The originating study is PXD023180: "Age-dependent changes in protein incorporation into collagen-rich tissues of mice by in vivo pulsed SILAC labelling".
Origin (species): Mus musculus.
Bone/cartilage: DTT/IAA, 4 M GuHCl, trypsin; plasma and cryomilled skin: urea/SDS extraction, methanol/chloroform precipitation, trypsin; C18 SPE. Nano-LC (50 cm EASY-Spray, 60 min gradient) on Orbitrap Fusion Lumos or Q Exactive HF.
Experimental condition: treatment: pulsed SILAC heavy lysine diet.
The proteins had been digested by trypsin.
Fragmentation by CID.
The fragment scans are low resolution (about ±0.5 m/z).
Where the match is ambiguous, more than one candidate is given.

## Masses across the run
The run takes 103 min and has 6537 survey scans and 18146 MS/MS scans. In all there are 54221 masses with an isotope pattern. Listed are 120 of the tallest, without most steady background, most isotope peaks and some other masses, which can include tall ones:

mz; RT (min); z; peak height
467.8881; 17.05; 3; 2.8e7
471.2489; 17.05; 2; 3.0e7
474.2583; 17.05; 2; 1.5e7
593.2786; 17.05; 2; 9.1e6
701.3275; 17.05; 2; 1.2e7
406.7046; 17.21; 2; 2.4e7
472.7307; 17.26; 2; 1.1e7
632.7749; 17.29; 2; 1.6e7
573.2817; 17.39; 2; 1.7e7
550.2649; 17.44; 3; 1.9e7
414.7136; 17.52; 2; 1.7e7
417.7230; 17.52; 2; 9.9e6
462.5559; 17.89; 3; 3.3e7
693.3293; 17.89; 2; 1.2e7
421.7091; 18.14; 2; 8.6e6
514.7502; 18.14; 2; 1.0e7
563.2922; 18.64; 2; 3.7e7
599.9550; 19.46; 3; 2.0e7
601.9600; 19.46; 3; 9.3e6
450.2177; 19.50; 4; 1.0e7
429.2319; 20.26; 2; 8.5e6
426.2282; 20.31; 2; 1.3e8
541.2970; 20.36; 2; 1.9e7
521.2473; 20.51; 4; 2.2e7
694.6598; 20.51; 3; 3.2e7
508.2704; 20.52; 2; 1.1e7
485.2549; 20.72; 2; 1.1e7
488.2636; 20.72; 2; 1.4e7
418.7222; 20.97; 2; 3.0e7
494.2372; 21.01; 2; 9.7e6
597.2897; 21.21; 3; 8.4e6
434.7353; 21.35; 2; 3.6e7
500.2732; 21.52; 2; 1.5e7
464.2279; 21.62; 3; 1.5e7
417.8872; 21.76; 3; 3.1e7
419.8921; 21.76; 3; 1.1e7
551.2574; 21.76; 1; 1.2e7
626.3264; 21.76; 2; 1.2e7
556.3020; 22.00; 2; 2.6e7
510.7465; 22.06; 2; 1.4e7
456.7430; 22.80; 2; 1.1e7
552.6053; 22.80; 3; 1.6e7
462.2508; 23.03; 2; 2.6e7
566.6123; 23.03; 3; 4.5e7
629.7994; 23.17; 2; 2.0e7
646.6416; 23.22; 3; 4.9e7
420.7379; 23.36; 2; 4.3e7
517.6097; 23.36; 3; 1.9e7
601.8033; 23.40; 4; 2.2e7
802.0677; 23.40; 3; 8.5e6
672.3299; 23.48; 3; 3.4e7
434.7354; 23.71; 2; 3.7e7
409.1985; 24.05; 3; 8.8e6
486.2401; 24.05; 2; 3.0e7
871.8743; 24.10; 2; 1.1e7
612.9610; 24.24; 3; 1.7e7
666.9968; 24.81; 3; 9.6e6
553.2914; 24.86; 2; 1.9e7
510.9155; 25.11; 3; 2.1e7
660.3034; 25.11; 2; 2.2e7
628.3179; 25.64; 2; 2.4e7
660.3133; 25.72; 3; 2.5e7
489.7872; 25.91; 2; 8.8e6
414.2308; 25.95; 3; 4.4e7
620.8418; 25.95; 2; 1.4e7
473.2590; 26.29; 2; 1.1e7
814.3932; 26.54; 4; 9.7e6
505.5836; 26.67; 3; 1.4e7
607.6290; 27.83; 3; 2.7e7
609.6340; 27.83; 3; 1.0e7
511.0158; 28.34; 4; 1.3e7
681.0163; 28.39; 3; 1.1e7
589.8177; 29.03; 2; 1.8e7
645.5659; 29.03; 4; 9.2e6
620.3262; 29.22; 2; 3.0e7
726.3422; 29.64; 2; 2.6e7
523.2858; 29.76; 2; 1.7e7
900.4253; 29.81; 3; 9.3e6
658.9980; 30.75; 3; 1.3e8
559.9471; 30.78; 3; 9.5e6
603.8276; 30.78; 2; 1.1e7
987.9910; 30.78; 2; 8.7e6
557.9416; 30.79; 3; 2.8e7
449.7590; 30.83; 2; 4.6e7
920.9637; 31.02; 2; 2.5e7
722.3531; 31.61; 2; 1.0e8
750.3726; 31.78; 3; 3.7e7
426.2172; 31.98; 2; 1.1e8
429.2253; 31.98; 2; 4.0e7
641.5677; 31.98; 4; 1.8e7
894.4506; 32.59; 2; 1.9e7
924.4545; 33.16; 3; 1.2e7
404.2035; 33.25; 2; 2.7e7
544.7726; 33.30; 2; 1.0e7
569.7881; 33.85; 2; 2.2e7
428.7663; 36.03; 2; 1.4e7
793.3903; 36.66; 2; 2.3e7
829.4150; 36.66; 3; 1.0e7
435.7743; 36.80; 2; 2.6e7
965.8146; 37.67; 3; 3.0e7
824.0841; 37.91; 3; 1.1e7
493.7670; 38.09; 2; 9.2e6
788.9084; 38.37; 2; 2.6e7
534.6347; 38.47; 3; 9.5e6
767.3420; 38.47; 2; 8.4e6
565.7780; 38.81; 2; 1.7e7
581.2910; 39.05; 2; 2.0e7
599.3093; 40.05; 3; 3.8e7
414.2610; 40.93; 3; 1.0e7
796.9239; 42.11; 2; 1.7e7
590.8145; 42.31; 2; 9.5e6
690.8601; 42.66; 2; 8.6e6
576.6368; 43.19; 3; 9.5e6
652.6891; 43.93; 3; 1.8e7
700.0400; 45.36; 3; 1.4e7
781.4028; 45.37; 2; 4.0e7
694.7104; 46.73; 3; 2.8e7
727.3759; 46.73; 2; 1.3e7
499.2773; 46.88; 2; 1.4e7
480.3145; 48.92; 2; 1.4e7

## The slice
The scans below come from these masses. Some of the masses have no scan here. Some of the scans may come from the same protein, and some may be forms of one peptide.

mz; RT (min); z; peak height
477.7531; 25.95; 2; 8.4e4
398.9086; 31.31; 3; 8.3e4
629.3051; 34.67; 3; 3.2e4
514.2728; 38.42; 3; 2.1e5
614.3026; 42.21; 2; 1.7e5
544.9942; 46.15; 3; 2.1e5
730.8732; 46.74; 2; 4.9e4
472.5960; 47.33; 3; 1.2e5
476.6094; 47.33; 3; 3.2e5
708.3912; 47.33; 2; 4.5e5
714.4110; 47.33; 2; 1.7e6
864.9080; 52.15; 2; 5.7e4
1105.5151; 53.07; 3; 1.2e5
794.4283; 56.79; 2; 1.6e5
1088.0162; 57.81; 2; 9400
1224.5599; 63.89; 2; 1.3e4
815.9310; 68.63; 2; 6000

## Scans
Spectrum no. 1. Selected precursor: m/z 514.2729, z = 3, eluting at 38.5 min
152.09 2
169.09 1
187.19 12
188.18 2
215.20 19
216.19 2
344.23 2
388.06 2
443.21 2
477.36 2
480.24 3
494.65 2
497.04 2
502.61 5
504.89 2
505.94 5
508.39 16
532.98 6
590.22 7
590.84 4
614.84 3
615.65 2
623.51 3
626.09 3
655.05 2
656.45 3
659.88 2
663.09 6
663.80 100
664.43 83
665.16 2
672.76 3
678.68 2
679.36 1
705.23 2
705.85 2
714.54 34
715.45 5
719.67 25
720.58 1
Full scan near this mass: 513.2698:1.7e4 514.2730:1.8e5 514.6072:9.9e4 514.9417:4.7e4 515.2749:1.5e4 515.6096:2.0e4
Putative peptide: LTFDSSFSPNTGK[Label:13C(6)]K[Label:13C(6)] - high
Interpreted peaks: 663.80 y_12++; 714.54 y_13++; 215.20 b_2+; 508.39 precursor-H2O+++; 187.19 a_2+; 532.98 y_10++; 656.45 y_6+

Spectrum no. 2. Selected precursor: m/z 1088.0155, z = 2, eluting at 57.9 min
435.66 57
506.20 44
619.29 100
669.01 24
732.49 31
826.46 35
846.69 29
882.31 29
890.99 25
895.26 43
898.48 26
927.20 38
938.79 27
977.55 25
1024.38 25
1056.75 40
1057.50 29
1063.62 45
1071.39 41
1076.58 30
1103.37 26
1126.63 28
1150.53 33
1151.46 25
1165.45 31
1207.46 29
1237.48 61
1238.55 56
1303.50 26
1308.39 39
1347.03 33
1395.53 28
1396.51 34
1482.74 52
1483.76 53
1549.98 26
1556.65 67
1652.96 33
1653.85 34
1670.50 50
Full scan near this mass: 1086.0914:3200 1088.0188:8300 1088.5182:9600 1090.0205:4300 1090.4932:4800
Putative peptide: SSGYGAGLSSASSSEDILAM[Oxidation]LR - very high
Interpreted peaks: 619.29 y_5+; 1556.65 b_17+; 1237.48 y_11+; 1238.55 y_11+ isotope; 1483.76 y_14+ isotope; 1482.74 y_14+; 1063.62 y_9+; 506.20 y_4+; 1308.39 y_12+; 1653.85 y_16+ isotope; 1150.53 y_10+; 1652.96 y_16+; 732.49 y_6+; 1395.53 y_13+; 890.99 y_18++; 1151.46 y_10+ isotope

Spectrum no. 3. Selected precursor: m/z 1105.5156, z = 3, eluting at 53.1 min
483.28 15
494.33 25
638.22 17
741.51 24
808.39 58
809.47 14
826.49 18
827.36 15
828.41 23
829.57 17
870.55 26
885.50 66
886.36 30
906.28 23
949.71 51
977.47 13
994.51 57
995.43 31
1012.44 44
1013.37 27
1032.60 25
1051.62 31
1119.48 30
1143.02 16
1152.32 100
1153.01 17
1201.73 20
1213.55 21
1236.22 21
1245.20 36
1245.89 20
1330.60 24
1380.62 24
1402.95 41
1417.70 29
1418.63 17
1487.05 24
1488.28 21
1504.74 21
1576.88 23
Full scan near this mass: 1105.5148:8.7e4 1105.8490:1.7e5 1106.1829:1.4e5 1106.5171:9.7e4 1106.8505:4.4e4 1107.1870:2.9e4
Putative peptide: GGGGLGLGSGLSVGGSGFSAGSSQGGM[Oxidation]SFGSGGGSGSSVK[Label:13C(6)] - high
Interpreted peaks: 1152.32 y_27++; 885.50 y_11+; 808.39 b_11-H2O+ or b_21-H2O++; 994.51 b_13-H2O+; 949.71 y_22++; 1012.44 b_13+; 1245.20 y_29++; 995.43 b_13-H2O+ isotope; 1051.62 y_24++; 886.36 y_11+ isotope; 1119.48 y_13+; 1417.70 b_18+; 1013.37 b_13+ isotope; 870.55 y_20++; 1032.60 y_12+; 494.33 b_7-H2O+; 741.51 y_9+; 1380.62 y_16+; 1330.60 y_31++; 1487.05 y_35++; 906.28 y_21++; 828.41 y_10+; 1504.74 b_19+; 1236.22 y_29-H2O++; 1213.55 b_16+; 1201.73 y_28++; 826.49 b_11+; 638.22 b_9-H2O+; 1418.63 b_18+ isotope; 1143.02 y_27-H2O++; 483.28 y_5+

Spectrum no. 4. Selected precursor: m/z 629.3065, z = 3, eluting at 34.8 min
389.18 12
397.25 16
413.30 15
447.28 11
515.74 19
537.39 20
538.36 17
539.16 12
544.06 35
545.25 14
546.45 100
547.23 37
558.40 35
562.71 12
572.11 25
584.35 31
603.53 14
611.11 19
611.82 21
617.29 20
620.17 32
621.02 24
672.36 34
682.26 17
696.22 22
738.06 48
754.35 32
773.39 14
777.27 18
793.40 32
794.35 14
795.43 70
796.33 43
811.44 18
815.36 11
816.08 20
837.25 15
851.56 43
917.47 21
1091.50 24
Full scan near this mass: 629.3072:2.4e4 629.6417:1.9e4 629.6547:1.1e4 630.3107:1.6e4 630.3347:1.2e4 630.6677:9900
Putative peptide: THSPASTLPNSPGSTFER - low
Interpreted peaks: 546.45 y_10++; 795.43 b_8+; 796.33 b_8+ isotope; 793.40 y_7+; 1091.50 y_10+; 696.22 y_6+; 537.39 y_10-H2O++; 682.26 b_7+; 397.25 y_7++; 794.35 y_7+ isotope

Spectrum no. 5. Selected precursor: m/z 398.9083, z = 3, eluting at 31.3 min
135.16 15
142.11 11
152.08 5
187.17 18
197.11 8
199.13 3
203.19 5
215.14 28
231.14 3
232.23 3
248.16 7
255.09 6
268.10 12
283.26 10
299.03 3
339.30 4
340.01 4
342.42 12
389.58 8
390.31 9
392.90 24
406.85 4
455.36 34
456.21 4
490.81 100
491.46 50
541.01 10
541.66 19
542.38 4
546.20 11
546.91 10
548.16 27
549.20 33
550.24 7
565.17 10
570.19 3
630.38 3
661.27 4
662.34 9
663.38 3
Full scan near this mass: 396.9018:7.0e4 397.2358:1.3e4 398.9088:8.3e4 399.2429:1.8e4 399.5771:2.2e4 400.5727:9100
Putative peptide: LTAPK[Label:13C(6)]IPEGEK[Label:13C(6)] - very high
Interpreted peaks: 490.81 y_9++; 455.36 y_8++; 215.14 b_2+; 392.90 precursor-H2O+++; 541.66 y_10++; 187.17 a_2+; 135.16 y_1-H2O+; 268.10 b_3-H2O+; 283.26 y_5++; 565.17 y_5+; 197.11 b_2-H2O+; 406.85 y_7++; 339.30 y_3+; 630.38 b_6+

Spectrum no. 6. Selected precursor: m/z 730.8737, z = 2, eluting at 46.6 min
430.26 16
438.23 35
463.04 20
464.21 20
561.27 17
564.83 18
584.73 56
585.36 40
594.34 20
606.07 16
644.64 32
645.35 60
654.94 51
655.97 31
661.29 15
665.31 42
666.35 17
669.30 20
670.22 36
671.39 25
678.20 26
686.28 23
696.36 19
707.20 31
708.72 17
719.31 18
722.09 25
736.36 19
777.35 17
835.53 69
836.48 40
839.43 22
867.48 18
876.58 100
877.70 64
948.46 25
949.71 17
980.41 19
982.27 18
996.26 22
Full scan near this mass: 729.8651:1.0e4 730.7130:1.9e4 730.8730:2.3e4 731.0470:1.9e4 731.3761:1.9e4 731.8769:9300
Putative peptide: YSDM[Oxidation]IVAAIQAEK[Label:13C(6)] - very high
Interpreted peaks: 835.53 y_8+; 665.31 y_6+; 836.48 y_8+ isotope; 948.46 y_9+; 722.09 precursor-H2O++; 594.34 y_5+; 464.21 y_4-NH3+; 736.36 y_7+; 980.41 b_9+; 719.31 y_7-NH3+; 867.48 b_8+; 666.35 y_6+ isotope; 606.07 y_11++

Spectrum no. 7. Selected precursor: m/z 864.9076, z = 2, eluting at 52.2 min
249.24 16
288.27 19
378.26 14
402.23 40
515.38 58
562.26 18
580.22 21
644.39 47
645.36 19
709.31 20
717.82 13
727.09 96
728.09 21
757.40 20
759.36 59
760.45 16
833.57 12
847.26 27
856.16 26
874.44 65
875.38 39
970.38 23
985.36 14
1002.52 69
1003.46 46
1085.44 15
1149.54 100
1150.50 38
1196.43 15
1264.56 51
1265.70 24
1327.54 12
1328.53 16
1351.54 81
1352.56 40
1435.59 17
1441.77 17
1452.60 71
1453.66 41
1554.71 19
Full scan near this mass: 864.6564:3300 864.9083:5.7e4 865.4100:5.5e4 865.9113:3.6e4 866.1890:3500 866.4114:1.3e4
Putative peptide: YITSDFQDDELNIR - very high
Interpreted peaks: 1149.54 y_9+; 727.09 y_12++; 1351.54 y_11+; 1452.60 y_12+; 1002.52 y_8+; 874.44 y_7+; 759.36 y_6+; 515.38 y_4+; 1264.56 y_10+; 644.39 y_5+; 1003.46 y_8+ isotope; 1453.66 y_12+ isotope; 1352.56 y_11+ isotope; 402.23 y_3+; 875.38 y_7+ isotope; 1150.50 y_9+ isotope; 856.16 precursor-H2O++; 1265.70 y_10+ isotope; 970.38 b_8+; 580.22 b_5+; 709.31 b_6-H2O+; 645.36 y_5+ isotope; 1554.71 b_13+; 288.27 y_2+; 562.26 b_5-H2O+; 1435.59 y_12-NH3+; 1441.77 b_12+; 760.45 y_6+ isotope; 1196.43 b_10-H2O+; 1085.44 b_9+; 378.26 b_3+; 985.36 y_8-NH3+; 717.82 y_12-H2O++; 1327.54 b_11+

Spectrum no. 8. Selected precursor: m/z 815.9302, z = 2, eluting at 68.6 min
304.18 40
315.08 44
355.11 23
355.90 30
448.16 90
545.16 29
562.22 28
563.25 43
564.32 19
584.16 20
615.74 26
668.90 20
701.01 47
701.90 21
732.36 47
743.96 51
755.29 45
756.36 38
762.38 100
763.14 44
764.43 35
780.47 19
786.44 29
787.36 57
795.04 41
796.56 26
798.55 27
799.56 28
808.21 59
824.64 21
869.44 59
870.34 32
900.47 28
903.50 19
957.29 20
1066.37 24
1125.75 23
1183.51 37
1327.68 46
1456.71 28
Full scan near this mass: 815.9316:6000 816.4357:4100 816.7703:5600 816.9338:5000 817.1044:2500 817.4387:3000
Putative peptide: [Carbamyl]-TIGVSNFNPLQIER - high
Interpreted peaks: 762.38 b_7+; 869.44 y_7+; 743.96 y_13++; 1327.68 b_12+; 755.29 y_6+; 315.08 b_3+; 304.18 y_2+; 870.34 y_7+ isotope; 545.16 y_4+; 1456.71 b_13+

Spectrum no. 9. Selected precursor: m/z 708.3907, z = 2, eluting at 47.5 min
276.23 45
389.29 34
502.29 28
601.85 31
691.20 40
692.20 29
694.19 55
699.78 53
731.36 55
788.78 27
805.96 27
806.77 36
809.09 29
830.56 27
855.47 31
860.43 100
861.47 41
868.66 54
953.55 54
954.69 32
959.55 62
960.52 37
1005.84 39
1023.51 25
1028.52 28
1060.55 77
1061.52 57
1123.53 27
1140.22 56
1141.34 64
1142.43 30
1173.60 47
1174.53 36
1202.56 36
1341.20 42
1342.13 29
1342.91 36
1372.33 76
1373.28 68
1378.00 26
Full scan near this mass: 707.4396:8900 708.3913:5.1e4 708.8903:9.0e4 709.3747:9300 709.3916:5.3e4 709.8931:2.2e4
Putative peptide: NKLTELEEALQK - very high
Interpreted peaks: 1060.55 y_9+; 959.55 y_8+; 1061.52 y_9+ isotope; 1173.60 y_10+; 960.52 y_8+ isotope; 1174.53 y_10+ isotope; 1028.52 b_9+; 830.56 y_7+; 1123.53 b_10-H2O+

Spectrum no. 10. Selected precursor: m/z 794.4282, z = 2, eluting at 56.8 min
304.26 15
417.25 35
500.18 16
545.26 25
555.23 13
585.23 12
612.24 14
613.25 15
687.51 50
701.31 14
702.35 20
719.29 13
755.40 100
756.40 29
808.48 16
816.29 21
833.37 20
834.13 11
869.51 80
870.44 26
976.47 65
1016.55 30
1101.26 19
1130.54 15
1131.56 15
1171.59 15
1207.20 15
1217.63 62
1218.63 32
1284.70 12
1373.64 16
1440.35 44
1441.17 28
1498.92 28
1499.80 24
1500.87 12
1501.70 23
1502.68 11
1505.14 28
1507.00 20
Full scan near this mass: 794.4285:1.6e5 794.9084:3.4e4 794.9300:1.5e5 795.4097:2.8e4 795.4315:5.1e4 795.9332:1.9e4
Against scan 8, this peptide measures about 43.00 Da lighter. Shared peaks include that scan's y_2+, y_4+, y_6+ and y_7+. Shifted by that mass: scan 8's b_7+ to 719.29, b_12+ to 1284.70.
Putative peptide: TIGVSNFNPLQIER - very high
Interpreted peaks: 755.40 y_6+; 869.51 y_7+; 1217.63 y_10+; 687.51 y_12++; 417.25 y_3+; 1218.63 y_10+ isotope; 1016.55 y_8+; 756.40 y_6+ isotope; 870.44 y_7+ isotope; 545.26 y_4+; 816.29 b_8-NH3+; 702.35 b_7-NH3+; 833.37 b_8+; 1373.64 y_12+; 304.26 y_2+; 1171.59 b_11+; 1130.54 y_9+; 701.31 b_7-H2O+; 555.23 b_6-NH3+; 719.29 b_7+; 1284.70 b_12+

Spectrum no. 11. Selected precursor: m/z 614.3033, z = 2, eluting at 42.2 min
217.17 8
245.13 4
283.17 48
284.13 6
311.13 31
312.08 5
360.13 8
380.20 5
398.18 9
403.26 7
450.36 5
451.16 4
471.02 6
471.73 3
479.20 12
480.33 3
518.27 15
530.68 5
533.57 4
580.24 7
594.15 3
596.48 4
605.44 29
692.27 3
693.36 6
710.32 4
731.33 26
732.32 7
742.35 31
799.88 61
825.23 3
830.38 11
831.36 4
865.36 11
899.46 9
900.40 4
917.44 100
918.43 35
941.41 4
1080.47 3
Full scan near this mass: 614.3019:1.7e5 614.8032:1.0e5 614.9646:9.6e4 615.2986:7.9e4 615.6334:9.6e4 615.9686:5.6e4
Putative peptide: FYSVNVDYSK[Label:13C(6)] - very high
Interpreted peaks: 917.44 y_8+; 283.17 a_2+; 918.43 y_8+ isotope; 311.13 b_2+; 605.44 precursor-H2O++; 731.33 y_6+; 518.27 y_4+; 479.20 b_4-H2O+; 830.38 y_7+; 398.18 b_3+; 899.46 y_8-H2O+; 403.26 y_3+; 732.32 y_6+ isotope; 693.36 b_6-NH3+; 380.20 b_3-H2O+; 710.32 b_6+; 831.36 y_7+ isotope; 594.15 b_5-NH3+; 1080.47 y_9+; 825.23 b_7+; 480.33 b_4-H2O+ isotope; 692.27 b_6-H2O+

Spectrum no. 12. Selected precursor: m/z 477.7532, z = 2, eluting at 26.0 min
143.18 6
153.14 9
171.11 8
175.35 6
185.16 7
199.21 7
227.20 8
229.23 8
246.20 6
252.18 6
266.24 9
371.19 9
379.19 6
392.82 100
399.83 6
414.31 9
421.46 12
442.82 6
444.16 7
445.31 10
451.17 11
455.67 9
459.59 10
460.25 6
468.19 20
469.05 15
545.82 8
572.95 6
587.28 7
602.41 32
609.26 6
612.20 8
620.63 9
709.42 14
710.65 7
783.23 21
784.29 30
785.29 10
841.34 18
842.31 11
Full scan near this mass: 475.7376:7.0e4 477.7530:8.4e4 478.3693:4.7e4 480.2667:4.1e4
Putative peptide: LGPNEQYK[Label:13C(6)] - very high
Interpreted peaks: 392.82 y_6++; 784.29 y_6+ or b_7-H2O+; 841.34 y_7+; 421.46 y_7++; 842.31 y_7+ isotope; 153.14 y_1+; 171.11 b_2+; 444.16 y_3+; 143.18 a_2+

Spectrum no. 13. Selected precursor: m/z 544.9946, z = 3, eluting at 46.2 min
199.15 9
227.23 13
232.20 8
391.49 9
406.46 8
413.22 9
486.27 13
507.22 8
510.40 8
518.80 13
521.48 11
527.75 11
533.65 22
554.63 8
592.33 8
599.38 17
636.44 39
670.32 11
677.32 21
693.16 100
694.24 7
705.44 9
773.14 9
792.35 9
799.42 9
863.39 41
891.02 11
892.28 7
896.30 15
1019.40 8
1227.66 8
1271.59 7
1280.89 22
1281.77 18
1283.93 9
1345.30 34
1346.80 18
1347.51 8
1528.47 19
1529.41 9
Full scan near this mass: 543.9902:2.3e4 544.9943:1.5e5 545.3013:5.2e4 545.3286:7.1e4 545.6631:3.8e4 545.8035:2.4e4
Putative peptide: NK[Label:13C(6)]LTELEEALQK[Label:13C(6)]AK[Label:13C(6)] - very high
Interpreted peaks: 693.16 y_12++; 636.44 y_11++; 677.32 a_6+; 599.38 y_5+; 486.27 y_4+; 521.48 y_9++; 670.32 y_6+; 799.42 y_7+; 705.44 b_6+ or b_12++; 592.33 b_5+; 507.22 y_13+++; 1271.59 y_11+

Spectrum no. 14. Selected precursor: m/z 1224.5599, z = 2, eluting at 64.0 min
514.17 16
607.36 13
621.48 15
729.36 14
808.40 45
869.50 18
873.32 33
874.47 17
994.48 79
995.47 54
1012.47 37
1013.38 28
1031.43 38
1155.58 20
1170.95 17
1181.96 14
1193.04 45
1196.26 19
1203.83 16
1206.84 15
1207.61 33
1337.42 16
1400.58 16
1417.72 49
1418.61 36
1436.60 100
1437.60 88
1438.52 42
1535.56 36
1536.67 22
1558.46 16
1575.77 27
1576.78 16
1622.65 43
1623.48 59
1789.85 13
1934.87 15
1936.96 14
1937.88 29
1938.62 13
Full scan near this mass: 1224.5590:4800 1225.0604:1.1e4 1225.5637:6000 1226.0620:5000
Compared with scan 3, this peptide measures about 866.42 Da lighter. Shared peaks include that scan's b_13+ and b_18+. Shifted by that mass: that scan's y_16+ to 514.17 (y_5+ here).
Putative peptide: GGGGLGLGSGLSVGGSGFSAGSSQGGM[Oxidation]SF - high
Interpreted peaks: 1436.60 y_16+; 1437.60 y_16+ isotope; 994.48 b_13-H2O+; 995.47 b_13-H2O+ isotope; 1417.72 b_18+; 808.40 b_11-H2O+; 1622.65 y_18+; 1031.43 y_11+; 1012.47 b_13+; 1418.61 b_18+ isotope; 1535.56 y_17+; 873.32 y_9+; 1575.77 b_20+; 1536.67 y_17+ isotope; 874.47 y_9+ isotope; 514.17 y_5+; 1576.78 b_20+ isotope; 1934.87 b_24+; 1936.96 y_22+; 729.36 y_7+; 1789.85 b_23-NH3+

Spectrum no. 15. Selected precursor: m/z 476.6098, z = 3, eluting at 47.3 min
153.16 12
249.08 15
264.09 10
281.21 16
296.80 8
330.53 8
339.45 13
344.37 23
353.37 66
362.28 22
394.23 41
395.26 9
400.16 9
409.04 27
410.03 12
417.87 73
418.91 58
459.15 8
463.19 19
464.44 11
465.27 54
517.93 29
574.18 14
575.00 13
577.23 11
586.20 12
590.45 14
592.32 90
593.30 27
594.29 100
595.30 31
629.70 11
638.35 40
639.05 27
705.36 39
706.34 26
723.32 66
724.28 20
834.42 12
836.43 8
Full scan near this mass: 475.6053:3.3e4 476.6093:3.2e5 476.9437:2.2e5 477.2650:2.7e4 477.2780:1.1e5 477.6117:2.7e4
Against scan 13, the neutral mass is about 205.15 Da lighter. The peaks in common include that scan's b_5+. Moved by the same mass, divided by the ion's charge: that scan's y_4+ to 281.21 (y_2+ here), y_5+ to 394.23 (y_3+ here), y_6+ to 465.27 (y_4+ here), y_7+ to 594.29 (y_5+ here), y_12++ to 590.45 (y_10++ here).
Putative peptide: NK[Label:13C(6)]LTELEEALQK[Label:13C(6)] - very high
Interpreted peaks: 594.29 y_5+; 592.32 b_5+; 417.87 b_7++; 723.32 y_6+; 353.37 b_6++; 465.27 y_4+; 394.23 y_3+; 638.35 b_11++; 705.36 b_6+; 595.30 y_5+ isotope; 517.93 b_9++; 593.30 b_5+ isotope; 362.28 y_6++ or b_3+; 724.28 y_6+ isotope; 463.19 b_4+; 281.21 y_2+; 249.08 b_2+; 590.45 y_10++; 574.18 b_10++ or b_5-H2O+; 153.16 y_1+; 834.42 b_7+; 264.09 y_2-NH3+; 395.26 y_3+ isotope; 836.43 y_7+; 296.80 b_5++

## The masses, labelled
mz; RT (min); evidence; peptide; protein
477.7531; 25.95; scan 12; LGPNEQYK[Label:13C(6)]; Ndufa4
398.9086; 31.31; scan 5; LTAPK[Label:13C(6)]IPEGEK[Label:13C(6)]; Tnnt3
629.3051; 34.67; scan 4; THSPASTLPNSPGSTFER (uncertain); Col17a1, if the peptide is right
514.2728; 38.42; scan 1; LTFDSSFSPNTGK[Label:13C(6)]K[Label:13C(6)]; Vdac1
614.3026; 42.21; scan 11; FYSVNVDYSK[Label:13C(6)]; Ndufa4
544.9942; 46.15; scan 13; NK[Label:13C(6)]LTELEEALQK[Label:13C(6)]AK[Label:13C(6)]; Krt5 (or a close relative)
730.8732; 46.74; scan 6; YSDM[Oxidation]IVAAIQAEK[Label:13C(6)]; H1-0
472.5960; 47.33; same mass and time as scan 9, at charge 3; NKLTELEEALQK; Krt5 (or a close relative)
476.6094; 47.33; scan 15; NK[Label:13C(6)]LTELEEALQK[Label:13C(6)]; Krt5 (or a close relative)
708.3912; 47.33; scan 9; NKLTELEEALQK; Krt5 (or a close relative)
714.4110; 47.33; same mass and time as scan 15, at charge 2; NK[Label:13C(6)]LTELEEALQK[Label:13C(6)]; Krt5 (or a close relative)
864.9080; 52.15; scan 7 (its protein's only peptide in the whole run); YITSDFQDDELNIR; Clca3a2 (rests on one peptide)
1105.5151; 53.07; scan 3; GGGGLGLGSGLSVGGSGFSAGSSQGGM[Oxidation]SFGSGGGSGSSVK[Label:13C(6)]; Krt5 (or a close relative)
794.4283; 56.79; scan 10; TIGVSNFNPLQIER; Akr1b1
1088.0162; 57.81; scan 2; SSGYGAGLSSASSSEDILAM[Oxidation]LR; Col17a1
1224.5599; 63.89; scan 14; GGGGLGLGSGLSVGGSGFSAGSSQGGM[Oxidation]SF; Krt5 (or a close relative)
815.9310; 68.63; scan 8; [Carbamyl]-TIGVSNFNPLQIER; Akr1b1

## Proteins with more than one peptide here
- Scans 3, 9, 13, 14 and 15: 4 peptides of Keratin, type II cytoskeletal 5 (Krt5, Q922U2). These scans cover residues 424-437 and 527-566 of its 580 residues.
- Scans 11 and 12: 2 peptides of Cytochrome c oxidase subunit NDUFA4 (Ndufa4, Q62425). These scans cover residues 57-74 of its 82 residues.